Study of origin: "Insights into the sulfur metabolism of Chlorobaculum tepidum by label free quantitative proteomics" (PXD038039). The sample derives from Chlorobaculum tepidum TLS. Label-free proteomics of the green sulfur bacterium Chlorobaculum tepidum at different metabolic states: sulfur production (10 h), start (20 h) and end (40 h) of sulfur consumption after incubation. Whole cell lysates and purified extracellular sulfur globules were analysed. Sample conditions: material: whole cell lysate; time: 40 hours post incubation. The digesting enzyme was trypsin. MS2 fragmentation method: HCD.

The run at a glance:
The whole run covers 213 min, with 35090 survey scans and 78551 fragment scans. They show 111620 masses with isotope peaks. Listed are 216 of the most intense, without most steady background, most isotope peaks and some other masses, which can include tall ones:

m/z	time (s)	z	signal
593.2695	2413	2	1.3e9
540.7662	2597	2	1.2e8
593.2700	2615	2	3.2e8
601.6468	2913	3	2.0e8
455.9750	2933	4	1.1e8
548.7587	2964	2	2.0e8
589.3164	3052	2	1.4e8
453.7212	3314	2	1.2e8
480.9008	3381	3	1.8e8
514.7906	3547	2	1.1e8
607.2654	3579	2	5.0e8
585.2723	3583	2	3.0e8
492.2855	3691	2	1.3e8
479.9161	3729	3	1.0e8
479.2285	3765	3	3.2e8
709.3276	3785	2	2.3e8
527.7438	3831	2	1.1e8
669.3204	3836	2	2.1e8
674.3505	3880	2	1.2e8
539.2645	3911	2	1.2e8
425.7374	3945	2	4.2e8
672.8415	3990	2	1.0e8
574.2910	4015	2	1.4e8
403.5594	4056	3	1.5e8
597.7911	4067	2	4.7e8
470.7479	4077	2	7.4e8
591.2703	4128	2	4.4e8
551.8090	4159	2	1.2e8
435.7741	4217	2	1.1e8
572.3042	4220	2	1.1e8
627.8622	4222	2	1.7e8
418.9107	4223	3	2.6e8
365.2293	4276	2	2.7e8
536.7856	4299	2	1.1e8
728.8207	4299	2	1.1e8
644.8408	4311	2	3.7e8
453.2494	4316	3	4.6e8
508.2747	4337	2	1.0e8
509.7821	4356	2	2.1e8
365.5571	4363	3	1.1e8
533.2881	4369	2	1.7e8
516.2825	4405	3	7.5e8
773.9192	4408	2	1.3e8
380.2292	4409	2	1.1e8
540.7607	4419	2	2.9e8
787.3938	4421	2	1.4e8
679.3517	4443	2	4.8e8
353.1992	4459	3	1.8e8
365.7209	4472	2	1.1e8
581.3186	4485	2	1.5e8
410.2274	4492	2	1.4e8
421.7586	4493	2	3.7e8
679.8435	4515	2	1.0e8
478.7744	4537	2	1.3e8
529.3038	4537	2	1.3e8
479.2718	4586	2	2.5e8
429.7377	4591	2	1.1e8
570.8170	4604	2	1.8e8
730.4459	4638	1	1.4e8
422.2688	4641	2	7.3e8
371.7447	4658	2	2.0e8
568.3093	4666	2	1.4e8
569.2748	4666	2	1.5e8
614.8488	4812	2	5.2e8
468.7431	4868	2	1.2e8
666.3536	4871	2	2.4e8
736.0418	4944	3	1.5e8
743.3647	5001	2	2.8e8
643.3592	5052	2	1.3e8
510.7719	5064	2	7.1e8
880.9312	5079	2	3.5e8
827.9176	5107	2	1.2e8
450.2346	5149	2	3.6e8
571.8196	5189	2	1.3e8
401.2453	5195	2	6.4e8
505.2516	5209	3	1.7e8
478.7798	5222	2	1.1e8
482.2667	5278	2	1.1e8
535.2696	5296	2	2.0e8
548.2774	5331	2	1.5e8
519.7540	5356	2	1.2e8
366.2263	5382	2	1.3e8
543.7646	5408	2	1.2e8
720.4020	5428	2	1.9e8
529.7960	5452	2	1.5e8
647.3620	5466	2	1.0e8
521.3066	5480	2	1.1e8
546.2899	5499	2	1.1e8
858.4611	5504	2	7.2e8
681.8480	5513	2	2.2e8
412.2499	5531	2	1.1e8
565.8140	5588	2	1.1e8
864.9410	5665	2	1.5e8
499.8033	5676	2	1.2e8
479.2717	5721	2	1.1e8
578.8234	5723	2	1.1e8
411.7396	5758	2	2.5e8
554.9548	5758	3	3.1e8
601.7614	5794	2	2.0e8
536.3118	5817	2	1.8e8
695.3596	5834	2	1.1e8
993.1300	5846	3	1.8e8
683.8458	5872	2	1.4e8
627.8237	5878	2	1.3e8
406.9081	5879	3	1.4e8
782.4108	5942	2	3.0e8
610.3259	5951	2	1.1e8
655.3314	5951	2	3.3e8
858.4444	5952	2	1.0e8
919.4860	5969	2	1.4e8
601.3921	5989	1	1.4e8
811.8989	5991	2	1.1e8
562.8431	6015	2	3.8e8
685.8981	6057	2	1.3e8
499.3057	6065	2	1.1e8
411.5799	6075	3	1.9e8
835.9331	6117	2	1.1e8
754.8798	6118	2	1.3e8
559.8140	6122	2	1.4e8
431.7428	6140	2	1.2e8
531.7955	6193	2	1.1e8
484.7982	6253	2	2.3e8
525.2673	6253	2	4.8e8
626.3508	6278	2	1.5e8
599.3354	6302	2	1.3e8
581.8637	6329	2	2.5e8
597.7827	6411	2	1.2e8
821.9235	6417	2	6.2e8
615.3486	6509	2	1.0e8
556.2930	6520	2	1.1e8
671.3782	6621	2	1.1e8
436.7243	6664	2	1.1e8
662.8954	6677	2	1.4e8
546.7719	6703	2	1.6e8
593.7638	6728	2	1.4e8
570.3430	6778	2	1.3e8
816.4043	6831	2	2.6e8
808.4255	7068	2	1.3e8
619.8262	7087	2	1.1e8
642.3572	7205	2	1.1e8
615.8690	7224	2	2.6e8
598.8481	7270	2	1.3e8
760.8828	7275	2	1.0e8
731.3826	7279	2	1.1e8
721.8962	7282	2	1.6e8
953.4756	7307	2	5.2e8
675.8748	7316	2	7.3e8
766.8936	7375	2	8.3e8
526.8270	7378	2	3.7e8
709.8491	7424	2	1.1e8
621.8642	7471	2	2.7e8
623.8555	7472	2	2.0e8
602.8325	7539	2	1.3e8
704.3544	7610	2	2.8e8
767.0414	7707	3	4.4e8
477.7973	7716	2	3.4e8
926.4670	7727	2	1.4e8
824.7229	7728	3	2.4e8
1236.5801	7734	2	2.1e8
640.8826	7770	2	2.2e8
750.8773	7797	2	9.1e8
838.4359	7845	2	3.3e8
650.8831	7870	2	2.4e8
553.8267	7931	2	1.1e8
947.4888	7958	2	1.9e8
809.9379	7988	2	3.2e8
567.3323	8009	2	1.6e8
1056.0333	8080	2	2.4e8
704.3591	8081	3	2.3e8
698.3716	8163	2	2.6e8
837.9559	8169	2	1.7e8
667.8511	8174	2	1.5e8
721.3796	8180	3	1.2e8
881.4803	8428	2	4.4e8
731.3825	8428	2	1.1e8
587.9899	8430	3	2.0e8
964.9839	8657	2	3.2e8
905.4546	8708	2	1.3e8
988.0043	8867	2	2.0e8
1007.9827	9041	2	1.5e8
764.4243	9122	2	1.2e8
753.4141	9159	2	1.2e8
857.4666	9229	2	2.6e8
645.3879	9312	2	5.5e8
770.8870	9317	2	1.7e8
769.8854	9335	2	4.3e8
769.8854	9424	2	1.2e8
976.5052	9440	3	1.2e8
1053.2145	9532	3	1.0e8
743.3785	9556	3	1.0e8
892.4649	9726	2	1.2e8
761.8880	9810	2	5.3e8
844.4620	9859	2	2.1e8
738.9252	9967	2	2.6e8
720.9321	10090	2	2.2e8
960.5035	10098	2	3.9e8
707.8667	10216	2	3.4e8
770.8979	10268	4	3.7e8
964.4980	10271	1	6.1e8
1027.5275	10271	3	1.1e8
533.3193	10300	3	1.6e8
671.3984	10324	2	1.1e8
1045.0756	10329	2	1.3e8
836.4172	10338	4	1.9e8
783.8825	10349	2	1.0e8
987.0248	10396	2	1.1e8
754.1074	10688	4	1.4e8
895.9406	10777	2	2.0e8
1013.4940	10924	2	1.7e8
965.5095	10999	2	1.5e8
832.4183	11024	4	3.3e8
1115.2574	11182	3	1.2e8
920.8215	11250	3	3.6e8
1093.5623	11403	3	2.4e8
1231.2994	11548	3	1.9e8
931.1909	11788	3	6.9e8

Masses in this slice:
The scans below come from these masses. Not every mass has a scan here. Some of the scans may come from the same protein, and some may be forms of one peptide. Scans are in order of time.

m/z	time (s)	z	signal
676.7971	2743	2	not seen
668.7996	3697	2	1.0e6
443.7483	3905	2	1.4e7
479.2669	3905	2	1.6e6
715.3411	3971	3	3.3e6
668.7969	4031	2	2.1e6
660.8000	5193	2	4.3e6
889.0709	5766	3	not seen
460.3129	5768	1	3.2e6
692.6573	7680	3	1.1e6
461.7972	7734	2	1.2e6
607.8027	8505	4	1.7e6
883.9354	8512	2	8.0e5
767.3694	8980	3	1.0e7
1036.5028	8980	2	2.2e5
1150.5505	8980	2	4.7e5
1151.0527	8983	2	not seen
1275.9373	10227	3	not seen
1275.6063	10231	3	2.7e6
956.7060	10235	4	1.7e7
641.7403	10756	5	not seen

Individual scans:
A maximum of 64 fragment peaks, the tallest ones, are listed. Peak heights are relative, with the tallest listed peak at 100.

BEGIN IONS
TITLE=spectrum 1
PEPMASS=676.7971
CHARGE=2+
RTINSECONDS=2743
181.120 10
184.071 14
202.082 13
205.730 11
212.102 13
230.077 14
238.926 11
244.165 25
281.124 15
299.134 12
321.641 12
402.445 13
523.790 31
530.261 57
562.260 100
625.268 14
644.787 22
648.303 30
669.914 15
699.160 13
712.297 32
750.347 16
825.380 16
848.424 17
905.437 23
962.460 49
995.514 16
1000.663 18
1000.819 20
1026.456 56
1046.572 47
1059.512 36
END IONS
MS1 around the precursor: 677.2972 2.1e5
Possible identities:
  NDPGGSLSM(ox)SM(ox)PK (very strong)
Assigned peaks:
202.082: a2
212.102: PGG internal
230.077: b2
244.165: y2
299.134: a3
530.261: y11-64^2
562.260: y11^2
625.268: y5
648.303: y6-64
712.297: y6
825.380: y7
905.437: y9-64
962.460: y10-64
1026.456: y10
1059.512: y11-64

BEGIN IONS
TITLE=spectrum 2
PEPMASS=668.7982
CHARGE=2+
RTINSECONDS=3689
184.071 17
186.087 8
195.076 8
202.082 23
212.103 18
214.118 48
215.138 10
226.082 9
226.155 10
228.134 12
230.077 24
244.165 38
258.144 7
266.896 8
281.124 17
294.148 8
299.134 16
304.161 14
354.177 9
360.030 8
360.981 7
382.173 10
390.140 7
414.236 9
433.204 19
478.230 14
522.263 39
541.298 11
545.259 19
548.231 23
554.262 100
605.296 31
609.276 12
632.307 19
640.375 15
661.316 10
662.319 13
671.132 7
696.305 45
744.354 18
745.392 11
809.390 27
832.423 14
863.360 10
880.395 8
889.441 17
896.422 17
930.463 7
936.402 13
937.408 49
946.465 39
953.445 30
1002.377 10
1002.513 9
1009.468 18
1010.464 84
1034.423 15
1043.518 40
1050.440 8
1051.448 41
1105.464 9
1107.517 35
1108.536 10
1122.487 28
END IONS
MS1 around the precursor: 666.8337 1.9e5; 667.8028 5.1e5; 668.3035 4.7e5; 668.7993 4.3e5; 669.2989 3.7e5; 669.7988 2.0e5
Compared with scan 1, this peptide measures about 16.00 Da lighter. Recurring here: that scan's b2 and y2. Moved by the same mass, divided by the ion's charge: that scan's y5 to 609.276, y6 to 696.305, y7 to 809.390, y10 to 1010.464, y11^2 to 554.262.
Possible identities:
  NDPGGSLSMSM(ox)PK (strong)
  NDPGGSLSM(ox)SMPK (very weak)
Assigned peaks, assuming the first:
202.082: a2
212.103: PGG internal
226.155: y2-18
230.077: b2
244.165: y2
258.144: GSL internal
299.134: a3
414.236: y4-64
478.230: y4
522.263: y11-64^2
545.259: y11-18^2
554.262: y11^2
609.276: y5
632.307: y6-64
696.305: y6
745.392: y7-64
809.390: y7
832.423: y8-64
889.441: y9-64
896.422: y8
946.465: y10-64
953.445: y9
1010.464: y10
1043.518: y11-64
1107.517: y11

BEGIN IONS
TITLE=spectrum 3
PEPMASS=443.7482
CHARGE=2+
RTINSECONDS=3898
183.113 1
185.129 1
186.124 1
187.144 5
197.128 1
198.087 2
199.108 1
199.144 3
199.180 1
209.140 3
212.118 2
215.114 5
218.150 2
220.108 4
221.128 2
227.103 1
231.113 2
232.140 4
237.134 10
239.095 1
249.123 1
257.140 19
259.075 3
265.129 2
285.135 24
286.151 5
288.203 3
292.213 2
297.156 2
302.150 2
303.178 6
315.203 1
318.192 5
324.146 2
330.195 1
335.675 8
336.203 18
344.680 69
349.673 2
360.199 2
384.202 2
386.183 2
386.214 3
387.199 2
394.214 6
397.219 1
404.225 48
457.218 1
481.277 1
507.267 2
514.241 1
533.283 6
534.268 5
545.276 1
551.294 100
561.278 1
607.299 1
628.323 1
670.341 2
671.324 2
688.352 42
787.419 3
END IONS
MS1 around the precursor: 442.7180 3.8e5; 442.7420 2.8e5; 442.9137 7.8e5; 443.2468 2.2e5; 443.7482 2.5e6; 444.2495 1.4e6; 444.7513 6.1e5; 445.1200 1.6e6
Possible identities:
  VVHFTAGR (very strong)
Assigned peaks:
199.144: b2
209.140: VH-28 internal
215.114: y2-17
221.128: FT-28 internal
231.113: FT-18 internal
232.140: y2
237.134: VH internal
249.123: FT internal
257.140: HF-28 internal
285.135: HF internal
286.151: y3-17
303.178: y3
318.192: b3-18
335.675: y6-18^2
336.203: b3
344.680: y6^2
384.202: VHF internal
386.183: HFT internal
386.214: y4-18
387.199: y4-17
394.214: y7^2
404.225: y4
457.218: HFTA internal
533.283: y5-18
534.268: y5-17
551.294: y5
670.341: y6-18
671.324: y6-17
688.352: y6
787.419: y7

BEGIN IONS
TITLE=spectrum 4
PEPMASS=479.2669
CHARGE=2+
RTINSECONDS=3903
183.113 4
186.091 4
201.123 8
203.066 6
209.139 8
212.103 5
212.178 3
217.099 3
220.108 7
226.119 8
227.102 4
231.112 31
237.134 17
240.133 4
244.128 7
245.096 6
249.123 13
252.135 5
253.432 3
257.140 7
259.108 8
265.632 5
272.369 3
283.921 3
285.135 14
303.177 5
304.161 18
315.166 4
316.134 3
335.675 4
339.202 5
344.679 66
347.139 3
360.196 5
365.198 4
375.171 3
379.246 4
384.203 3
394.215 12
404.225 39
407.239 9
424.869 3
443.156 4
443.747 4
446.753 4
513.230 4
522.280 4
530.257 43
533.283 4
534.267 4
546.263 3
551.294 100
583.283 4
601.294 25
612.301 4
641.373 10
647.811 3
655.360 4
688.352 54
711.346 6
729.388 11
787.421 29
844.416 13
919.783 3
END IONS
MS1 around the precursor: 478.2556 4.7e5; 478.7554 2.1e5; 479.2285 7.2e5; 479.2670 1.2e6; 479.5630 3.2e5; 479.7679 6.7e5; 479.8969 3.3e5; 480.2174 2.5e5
Relative to scan 3, this peptide measures about 71.04 Da heavier. The two peak together, so the shorter may have broken off the longer in the ion source. Shared peaks include scan 3's y3, y4, y5, y6, y6^2, y7 and y7^2. Shifted by that mass: scan 3's b3 to 407.239 (b4 here).
Possible identities:
  AVVHFTAGR (very strong)
Assigned peaks:
209.139: VH-28 internal
231.112: FT-18 internal
237.134: VH internal
249.123: FT internal
257.140: HF-28 internal
285.135: HF internal
303.177: y3
335.675: y6-18^2
344.679: y6^2
379.246: a4
384.203: VHF internal
394.215: y7^2
404.225: y4
407.239: b4
443.747: y8^2
533.283: y5-18
534.267: y5-17
551.294: y5
655.360: b6
688.352: y6
787.421: y7

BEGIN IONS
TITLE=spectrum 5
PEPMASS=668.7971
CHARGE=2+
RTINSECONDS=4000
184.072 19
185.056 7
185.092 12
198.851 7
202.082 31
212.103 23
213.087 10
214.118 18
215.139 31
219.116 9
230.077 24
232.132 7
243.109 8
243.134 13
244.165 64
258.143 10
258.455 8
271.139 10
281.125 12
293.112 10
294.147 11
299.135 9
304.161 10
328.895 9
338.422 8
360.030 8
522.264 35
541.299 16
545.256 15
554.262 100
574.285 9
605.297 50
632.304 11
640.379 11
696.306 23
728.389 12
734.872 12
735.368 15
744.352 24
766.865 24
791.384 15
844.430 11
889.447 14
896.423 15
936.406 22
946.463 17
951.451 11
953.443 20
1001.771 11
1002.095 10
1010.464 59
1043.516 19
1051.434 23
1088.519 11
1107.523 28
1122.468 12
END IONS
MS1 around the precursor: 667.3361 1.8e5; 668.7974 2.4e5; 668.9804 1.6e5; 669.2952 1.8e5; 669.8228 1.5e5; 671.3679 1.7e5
Same precursor as scan 2, but 5 min later. A modification may sit on another residue here, which would move the fragments between the two sites. Shared peaks include that scan's b2, y2, y6, y8, y9, y10, y11 and y11^2.
Possible identities:
  NDPGGSLSM(ox)SMPK (moderate)
  NDPGGSLSMSM(ox)PK (very weak)
Assigned peaks, assuming the first:
185.092: DP-28 internal
202.082: a2
212.103: PGG internal
213.087: DP internal
230.077: b2
244.165: y2
258.143: GSL internal
299.135: a3
522.264: y11-64^2
545.256: y11-18^2
554.262: y11^2
632.304: y6-64
696.306: y6
791.384: y7-18
889.447: y9-64
896.423: y8
946.463: y10-64
953.443: y9
1010.464: y10
1043.516: y11-64
1107.523: y11

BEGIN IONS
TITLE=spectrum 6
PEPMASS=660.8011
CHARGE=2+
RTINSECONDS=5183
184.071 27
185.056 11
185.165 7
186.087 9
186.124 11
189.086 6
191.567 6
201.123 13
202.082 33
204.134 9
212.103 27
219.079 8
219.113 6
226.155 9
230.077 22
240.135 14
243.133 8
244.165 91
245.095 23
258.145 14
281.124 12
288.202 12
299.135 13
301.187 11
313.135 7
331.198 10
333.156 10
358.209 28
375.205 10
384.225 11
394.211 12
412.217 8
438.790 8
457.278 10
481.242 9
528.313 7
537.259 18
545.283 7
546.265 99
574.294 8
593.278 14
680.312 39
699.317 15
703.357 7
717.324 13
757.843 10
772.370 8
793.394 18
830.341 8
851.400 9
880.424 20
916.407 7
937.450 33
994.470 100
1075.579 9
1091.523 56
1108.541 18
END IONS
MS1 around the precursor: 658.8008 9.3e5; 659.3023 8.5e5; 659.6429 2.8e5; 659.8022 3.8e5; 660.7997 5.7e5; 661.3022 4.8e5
Compared with scan 2, this peptide measures about 15.99 Da lighter. Shared peaks include that scan's b2 and y2. Shifted by that mass: that scan's y5 to 593.278, y6 to 680.312, y7 to 793.394, y8 to 880.424, y9 to 937.450.
Possible identities:
  NDPGGSLSMSMPK (very strong)
Assigned peaks:
201.123: SL internal
202.082: a2
212.103: PGG internal
219.079: SM internal
226.155: y2-18
230.077: b2
240.135: GSL-18 internal
244.165: y2
258.145: GSL internal
299.135: a3
375.205: y3
412.217: PGGSL internal
537.259: y11-18^2
546.265: y11^2
593.278: y5
680.312: y6
793.394: y7
880.424: y8
937.450: y9
994.470: y10
1091.523: y11

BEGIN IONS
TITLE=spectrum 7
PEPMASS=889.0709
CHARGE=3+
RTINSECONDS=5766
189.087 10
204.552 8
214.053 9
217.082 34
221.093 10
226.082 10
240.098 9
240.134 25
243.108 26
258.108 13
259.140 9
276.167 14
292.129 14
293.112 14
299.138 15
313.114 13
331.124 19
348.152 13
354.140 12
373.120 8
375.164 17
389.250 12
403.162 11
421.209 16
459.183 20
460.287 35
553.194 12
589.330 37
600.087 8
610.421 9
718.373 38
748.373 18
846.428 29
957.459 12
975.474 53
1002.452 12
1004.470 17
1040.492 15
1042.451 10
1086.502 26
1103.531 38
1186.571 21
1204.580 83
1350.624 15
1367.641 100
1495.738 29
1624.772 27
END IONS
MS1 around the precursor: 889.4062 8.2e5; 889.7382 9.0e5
Possible identities:
  TDNQQAGYYEKYTQEQEEALTR (very strong)
Assigned peaks:
189.087: a2
217.082: b2
221.093: GY internal
240.098: QE-18 internal
243.108: NQ internal
258.108: QE internal
259.140: y2-17
276.167: y2
292.129: AGY internal
293.112: YE internal
313.114: b3-18
331.124: b3
389.250: y3
421.209: YEK internal
459.183: b4
460.287: y4
589.330: y5
718.373: y6
748.373: y12^2
846.428: y7
957.459: y8-18
975.474: y8
1004.470: y16^2
1086.502: y9-17
1103.531: y9
1186.571: y10-18
1204.580: y10
1350.624: y11-17
1367.641: y11
1495.738: y12
1624.772: y13

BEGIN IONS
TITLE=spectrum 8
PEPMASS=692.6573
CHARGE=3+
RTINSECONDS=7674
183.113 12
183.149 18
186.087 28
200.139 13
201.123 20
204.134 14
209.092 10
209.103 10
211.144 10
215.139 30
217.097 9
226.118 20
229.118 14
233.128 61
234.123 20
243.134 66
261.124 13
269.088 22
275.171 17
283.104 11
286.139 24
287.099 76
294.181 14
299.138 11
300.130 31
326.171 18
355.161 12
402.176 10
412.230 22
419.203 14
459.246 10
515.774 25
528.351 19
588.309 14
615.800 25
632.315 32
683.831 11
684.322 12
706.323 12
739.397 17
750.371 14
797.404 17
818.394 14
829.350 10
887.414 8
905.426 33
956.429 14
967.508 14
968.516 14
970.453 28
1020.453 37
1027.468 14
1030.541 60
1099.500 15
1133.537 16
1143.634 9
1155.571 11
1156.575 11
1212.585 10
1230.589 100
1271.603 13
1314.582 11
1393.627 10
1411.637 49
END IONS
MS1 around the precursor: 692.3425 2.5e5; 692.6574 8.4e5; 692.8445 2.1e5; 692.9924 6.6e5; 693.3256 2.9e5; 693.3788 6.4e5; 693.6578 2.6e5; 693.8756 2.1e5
Possible identities:
  DGNIGQNFPLDSWGYHAGK (very strong)
Assigned peaks:
204.134: y2
269.088: b3-18
275.171: y3
287.099: b3
300.130: GQN internal
326.171: PLD internal
412.230: y4
615.800: y11^2
632.315: y6
818.394: y7
829.350: b8-17
887.414: y8-18
905.426: y8
956.429: b18-18^2
1020.453: y9
1133.537: y10
1212.585: y11-18
1230.589: y11

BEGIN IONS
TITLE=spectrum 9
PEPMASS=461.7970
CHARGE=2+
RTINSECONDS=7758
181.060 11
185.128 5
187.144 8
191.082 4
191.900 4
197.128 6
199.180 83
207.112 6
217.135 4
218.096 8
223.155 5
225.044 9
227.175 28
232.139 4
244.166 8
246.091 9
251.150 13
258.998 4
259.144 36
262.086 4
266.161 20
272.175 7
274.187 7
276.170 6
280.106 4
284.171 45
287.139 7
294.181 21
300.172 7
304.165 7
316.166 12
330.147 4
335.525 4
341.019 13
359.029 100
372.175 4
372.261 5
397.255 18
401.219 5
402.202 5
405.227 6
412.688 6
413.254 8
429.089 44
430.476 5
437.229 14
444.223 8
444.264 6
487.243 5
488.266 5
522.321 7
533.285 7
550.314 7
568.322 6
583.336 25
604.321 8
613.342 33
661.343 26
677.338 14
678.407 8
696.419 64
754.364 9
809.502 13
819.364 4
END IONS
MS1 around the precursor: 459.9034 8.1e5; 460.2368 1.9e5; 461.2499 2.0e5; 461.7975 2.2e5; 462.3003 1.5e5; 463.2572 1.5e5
Possible identities:
  LLLWLHK (very strong)
Assigned peaks:
199.180: a2
227.175: b2
266.161: y2-18
284.171: y2
397.255: y3
413.254: LLW internal
437.229: WLH internal
550.314: LWLH internal
583.336: y4
696.419: y5
809.502: y6

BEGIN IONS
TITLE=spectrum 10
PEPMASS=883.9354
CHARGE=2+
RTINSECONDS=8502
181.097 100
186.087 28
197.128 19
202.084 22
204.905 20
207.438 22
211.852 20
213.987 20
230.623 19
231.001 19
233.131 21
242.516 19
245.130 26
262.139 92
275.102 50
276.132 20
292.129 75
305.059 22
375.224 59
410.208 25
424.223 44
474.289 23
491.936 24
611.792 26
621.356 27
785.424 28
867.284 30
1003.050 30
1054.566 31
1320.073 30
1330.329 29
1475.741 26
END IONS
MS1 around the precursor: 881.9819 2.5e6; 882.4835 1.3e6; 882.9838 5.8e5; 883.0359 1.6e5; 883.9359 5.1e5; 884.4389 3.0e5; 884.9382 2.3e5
Possible identities:
  YQTEQGYLYFVIDK (strong)
Assigned peaks:
262.139: y2
275.102: b2-17
292.129: b2
375.224: y3
410.208: YFV internal
424.223: LYF internal
474.289: y4
621.356: y5
1475.741: y12

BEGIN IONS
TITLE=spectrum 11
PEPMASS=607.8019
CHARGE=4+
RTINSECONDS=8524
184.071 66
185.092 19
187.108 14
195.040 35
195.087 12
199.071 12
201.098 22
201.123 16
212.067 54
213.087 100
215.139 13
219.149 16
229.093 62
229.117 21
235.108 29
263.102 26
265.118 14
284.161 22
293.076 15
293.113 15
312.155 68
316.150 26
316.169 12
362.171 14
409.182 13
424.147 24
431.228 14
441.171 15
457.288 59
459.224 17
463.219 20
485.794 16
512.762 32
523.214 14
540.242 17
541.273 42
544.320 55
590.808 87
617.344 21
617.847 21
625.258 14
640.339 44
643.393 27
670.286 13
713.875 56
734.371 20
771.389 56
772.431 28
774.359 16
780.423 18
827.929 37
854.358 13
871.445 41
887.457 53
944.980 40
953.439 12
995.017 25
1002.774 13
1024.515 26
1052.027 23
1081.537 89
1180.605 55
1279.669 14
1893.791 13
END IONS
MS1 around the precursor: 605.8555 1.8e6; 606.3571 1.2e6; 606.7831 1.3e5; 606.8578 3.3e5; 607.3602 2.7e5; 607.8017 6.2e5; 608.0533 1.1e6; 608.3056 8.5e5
Possible identities:
  NNPDVFSLDFVVGHDEVSPGRK (very strong)
Assigned peaks:
185.092: SP internal
187.108: VS internal
195.087: GH internal
201.098: a2
201.123: SL internal
212.067: b2-17
213.087: PD internal
229.093: b2
229.117: LD internal
235.108: FS internal
263.102: DF internal
284.161: VSP internal
312.155: PDV internal
316.150: SLD internal
362.171: DVF internal
409.182: VGHD internal
424.147: b4-17
441.171: b4
457.288: y4
459.224: PDVF internal
463.219: FSLD internal
512.762: y9^2
523.214: b5-17
540.242: b5
541.273: y10^2
544.320: y5
590.808: y11^2
640.339: y12^2
643.393: y6
670.286: b6-17
713.875: y13^2
771.389: y14^2
772.431: y7
827.929: y15^2
871.445: y16^2
887.457: y8
944.980: y17^2
1024.515: y9
1052.027: y19^2
1081.537: y10
1180.605: y11
1279.669: y12

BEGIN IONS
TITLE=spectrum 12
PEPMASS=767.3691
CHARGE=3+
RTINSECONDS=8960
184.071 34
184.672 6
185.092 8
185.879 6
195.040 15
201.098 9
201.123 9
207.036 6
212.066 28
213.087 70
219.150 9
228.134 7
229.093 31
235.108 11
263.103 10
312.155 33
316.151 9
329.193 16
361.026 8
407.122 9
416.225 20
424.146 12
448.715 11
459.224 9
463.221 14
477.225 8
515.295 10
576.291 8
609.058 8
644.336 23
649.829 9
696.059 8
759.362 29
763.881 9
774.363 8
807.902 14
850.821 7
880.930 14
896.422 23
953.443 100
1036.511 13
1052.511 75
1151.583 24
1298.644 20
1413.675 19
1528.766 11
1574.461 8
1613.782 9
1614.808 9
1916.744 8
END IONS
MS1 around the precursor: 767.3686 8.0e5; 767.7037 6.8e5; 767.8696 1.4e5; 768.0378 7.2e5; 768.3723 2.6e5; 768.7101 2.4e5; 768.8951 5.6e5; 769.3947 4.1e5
Compared with scan 11, this peptide measures about 128.09 Da lighter. The peaks in common include that scan's b2. Shifted by that mass: scan 11's y4 to 329.193 (y3 here), y5 to 416.225 (y4 here), y6 to 515.295 (y5 here), y7 to 644.336 (y6 here), y8 to 759.362 (y7 here).
Possible identities:
  NNPDVFSLDFVVGHDEVSPGR (very strong)
Assigned peaks:
185.092: SP internal
201.098: a2
201.123: SL internal
212.066: b2-17
213.087: PD internal
229.093: b2
235.108: FS internal
263.103: DF internal
312.155: PDV internal
316.151: SLD internal
329.193: y3
416.225: y4
424.146: b4-17
448.715: y8^2
459.224: PDVF internal
463.221: FSLD internal
477.225: y9^2
515.295: y5
576.291: y11^2
644.336: y6
649.829: y12^2
759.362: y7
763.881: y14^2
880.930: y16^2
896.422: y8
953.443: y9
1036.511: y19^2
1052.511: y10
1151.583: y11
1298.644: y12
1413.675: y13
1613.782: y15

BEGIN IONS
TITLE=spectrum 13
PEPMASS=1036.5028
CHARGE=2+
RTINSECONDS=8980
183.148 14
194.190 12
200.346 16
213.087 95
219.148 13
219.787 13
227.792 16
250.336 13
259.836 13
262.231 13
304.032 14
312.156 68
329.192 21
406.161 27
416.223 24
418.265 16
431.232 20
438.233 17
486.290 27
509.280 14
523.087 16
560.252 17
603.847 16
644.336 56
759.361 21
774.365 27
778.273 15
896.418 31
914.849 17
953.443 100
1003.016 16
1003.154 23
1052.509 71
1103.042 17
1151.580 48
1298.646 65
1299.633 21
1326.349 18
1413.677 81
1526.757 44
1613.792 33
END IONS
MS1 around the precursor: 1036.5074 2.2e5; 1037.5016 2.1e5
Relative to scan 12, this peptide measures about 228.09 Da lighter. Recurring here: scan 12's y7, y8, y9, y10, y11, y12, y13 and y15.
Possible identities:
  PDVFSLDFVVGHDEVSPGR (very strong)
Assigned peaks:
213.087: b2
312.156: b3
329.192: y3
416.223: y4
644.336: y6
759.361: y7
774.365: b7
896.418: y8
953.443: y9
1052.509: y10
1151.580: y11
1298.646: y12
1413.677: y13
1526.757: y14
1613.792: y15

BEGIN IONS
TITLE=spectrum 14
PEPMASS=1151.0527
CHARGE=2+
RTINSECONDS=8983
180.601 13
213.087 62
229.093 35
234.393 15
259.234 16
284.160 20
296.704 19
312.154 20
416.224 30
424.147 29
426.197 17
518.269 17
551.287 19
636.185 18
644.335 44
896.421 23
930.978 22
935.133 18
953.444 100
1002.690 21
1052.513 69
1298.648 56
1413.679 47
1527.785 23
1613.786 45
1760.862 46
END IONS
Possible identities:
  NNPDVFSLDFVVGHDEVSPGR via the M+1 peak (very strong)
Assigned peaks:
213.087: PD internal
229.093: b2
284.160: VSP internal
312.154: PDV internal
416.224: y4
424.147: b4-17
426.197: NPDV internal
644.335: y6
896.421: y8
953.444: y9
1052.513: y10
1298.648: y12
1413.679: y13
1613.786: y15
1760.862: y16

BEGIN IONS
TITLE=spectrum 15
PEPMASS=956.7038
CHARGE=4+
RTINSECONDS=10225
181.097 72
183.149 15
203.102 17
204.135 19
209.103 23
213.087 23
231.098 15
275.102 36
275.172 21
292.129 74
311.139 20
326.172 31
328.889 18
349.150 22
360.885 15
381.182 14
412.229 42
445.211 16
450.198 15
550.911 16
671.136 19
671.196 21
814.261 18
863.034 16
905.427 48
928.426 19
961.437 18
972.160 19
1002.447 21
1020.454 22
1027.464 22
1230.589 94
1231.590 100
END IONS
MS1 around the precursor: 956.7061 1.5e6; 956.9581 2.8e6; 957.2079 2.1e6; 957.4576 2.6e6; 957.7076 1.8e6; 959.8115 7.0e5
Relative to scan 8, the neutral mass is about 1747.84 Da heavier. Recurring here: that scan's y2, y3, y4, y8, y9 and y11.
Possible identities:
  YQTEQGYLYFVIDKDGNIGQNFPLDSWGYHAGK (weak)
Assigned peaks:
204.135: y2
275.102: b2-17
275.172: y3
292.129: b2
326.172: PLD internal
349.150: QGY internal
412.229: y4
905.427: y8
1002.447: y9-18
1020.454: y9
1230.589: y11
1231.590: y11 13C

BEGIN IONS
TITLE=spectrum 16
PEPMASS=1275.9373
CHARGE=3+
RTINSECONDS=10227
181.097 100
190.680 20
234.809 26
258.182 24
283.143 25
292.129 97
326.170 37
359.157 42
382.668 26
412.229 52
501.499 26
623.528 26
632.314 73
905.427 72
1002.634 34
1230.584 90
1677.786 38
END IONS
Possible identities:
  YQTEQGYLYFVIDKDGNIGQN(deam)FPLDSWGYHAGK via the M+1 peak (very weak)
  YQTEQGYLYFVIDKDGNIGQNFPLDSWGYHAGK via the M+2 peak (very weak)
  YQTEQGYLYFVIDKDGNIGQ(deam)NFPLDSWGYHAGK via the M+1 peak (very weak)
  YQTEQGYLYFVIDKDGN(deam)IGQNFPLDSWGYHAGK via the M+1 peak (very weak)
Assigned peaks, assuming the first:
292.129: b2
326.170: PLD internal
359.157: QTE internal
412.229: y4
632.314: y6
905.427: y8
1230.584: y11

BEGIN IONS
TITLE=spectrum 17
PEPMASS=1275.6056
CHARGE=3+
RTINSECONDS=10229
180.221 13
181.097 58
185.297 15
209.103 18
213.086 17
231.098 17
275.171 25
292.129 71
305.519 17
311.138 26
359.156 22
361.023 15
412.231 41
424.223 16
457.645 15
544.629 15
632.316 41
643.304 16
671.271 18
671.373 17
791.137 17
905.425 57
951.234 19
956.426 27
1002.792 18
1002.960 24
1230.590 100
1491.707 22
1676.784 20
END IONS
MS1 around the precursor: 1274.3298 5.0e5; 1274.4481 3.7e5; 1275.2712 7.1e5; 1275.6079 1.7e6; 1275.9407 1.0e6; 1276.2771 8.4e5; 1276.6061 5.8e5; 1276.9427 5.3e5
Possible identities:
  YQTEQGYLYFVIDKDGNIGQNFPLDSWGYHAGK via the M+1 peak (strong)
Assigned peaks:
209.103: HA internal
213.086: TE-18 internal
231.098: TE internal
275.171: y3
292.129: b2
311.138: YF internal
359.156: QTE internal
412.231: y4
424.223: LYF internal
632.316: y6
905.425: y8
1230.590: y11
1491.707: y13
1676.784: y15

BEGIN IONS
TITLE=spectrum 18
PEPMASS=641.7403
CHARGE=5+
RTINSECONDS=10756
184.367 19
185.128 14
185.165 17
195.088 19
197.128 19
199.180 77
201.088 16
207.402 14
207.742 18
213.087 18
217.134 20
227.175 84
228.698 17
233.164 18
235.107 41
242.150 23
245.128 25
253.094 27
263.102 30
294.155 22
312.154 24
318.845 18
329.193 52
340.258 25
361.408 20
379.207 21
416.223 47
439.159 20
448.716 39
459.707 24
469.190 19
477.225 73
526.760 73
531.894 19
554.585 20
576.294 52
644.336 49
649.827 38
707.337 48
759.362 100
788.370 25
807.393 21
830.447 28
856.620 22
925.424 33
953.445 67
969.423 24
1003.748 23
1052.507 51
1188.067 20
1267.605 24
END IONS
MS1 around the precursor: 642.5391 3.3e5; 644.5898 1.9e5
Possible identities:
  LLLWLHKNNPDVFSLDFVVGHDEVSPGR via the M+1 peak (strong)
Assigned peaks:
195.088: GH internal
199.180: a2
213.087: PD internal
227.175: b2
235.107: FS internal
253.094: HD internal
263.102: DF internal
294.155: VGH internal
312.154: PDV internal
329.193: y3
340.258: b3
416.223: y4
439.159: GHDE internal
448.716: y8^2
477.225: y9^2
526.760: y10^2
576.294: y11^2
644.336: y6
649.827: y12^2
707.337: y13^2
759.362: y7
807.393: y15^2
830.447: b14-18^2
953.445: y9
1052.507: y10

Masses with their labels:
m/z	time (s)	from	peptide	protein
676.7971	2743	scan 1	NDPGGSLSM(ox)SM(ox)PK	N-acetylmuramoyl-L-alanine amidase (Q8KD30)
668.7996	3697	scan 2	NDPGGSLSMSM(ox)PK (site uncertain)	N-acetylmuramoyl-L-alanine amidase (Q8KD30)
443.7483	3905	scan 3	VVHFTAGR	N-acetylmuramoyl-L-alanine amidase (Q8KD30)
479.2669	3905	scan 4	AVVHFTAGR	N-acetylmuramoyl-L-alanine amidase (Q8KD30)
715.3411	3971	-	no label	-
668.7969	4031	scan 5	NDPGGSLSM(ox)SMPK (site uncertain)	N-acetylmuramoyl-L-alanine amidase (Q8KD30)
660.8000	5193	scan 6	NDPGGSLSMSMPK	N-acetylmuramoyl-L-alanine amidase (Q8KD30)
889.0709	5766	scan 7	TDNQQAGYYEKYTQEQEEALTR	N-acetylmuramoyl-L-alanine amidase (Q8KD30)
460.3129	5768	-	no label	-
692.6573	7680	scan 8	DGNIGQNFPLDSWGYHAGK	N-acetylmuramoyl-L-alanine amidase (Q8KD30)
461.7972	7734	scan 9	LLLWLHK	N-acetylmuramoyl-L-alanine amidase (Q8KD30)
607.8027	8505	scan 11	NNPDVFSLDFVVGHDEVSPGRK	N-acetylmuramoyl-L-alanine amidase (Q8KD30)
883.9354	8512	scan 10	YQTEQGYLYFVIDK	N-acetylmuramoyl-L-alanine amidase (Q8KD30)
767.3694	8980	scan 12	NNPDVFSLDFVVGHDEVSPGR	N-acetylmuramoyl-L-alanine amidase (Q8KD30)
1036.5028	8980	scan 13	PDVFSLDFVVGHDEVSPGR	N-acetylmuramoyl-L-alanine amidase (Q8KD30)
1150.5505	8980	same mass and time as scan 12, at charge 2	NNPDVFSLDFVVGHDEVSPGR	N-acetylmuramoyl-L-alanine amidase (Q8KD30)
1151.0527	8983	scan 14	NNPDVFSLDFVVGHDEVSPGR via the M+1 peak	N-acetylmuramoyl-L-alanine amidase (Q8KD30)
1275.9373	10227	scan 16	YQTEQGYLYFVIDKDGNIGQN(deam)FPLDSWGYHAGK via the M+1 peak (only a guess)	N-acetylmuramoyl-L-alanine amidase (Q8KD30), if the peptide is right
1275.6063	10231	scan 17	YQTEQGYLYFVIDKDGNIGQNFPLDSWGYHAGK via the M+1 peak	N-acetylmuramoyl-L-alanine amidase (Q8KD30)
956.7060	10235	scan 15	YQTEQGYLYFVIDKDGNIGQNFPLDSWGYHAGK (uncertain)	N-acetylmuramoyl-L-alanine amidase (Q8KD30), if the peptide is right
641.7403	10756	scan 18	LLLWLHKNNPDVFSLDFVVGHDEVSPGR via the M+1 peak	N-acetylmuramoyl-L-alanine amidase (Q8KD30)

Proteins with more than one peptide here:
- Scans 1, 2, 3, 4, 5, 6, 7, 8, 9, 10, 11, 12, 13, 14, 17 and 18: 12 peptides of N-acetylmuramoyl-L-alanine amidase (CT1225, Q8KD30). These scans cover residues 83-91, 101-133 and 185-248 of its 258 residues. Scans 15 and 16 may belong here too.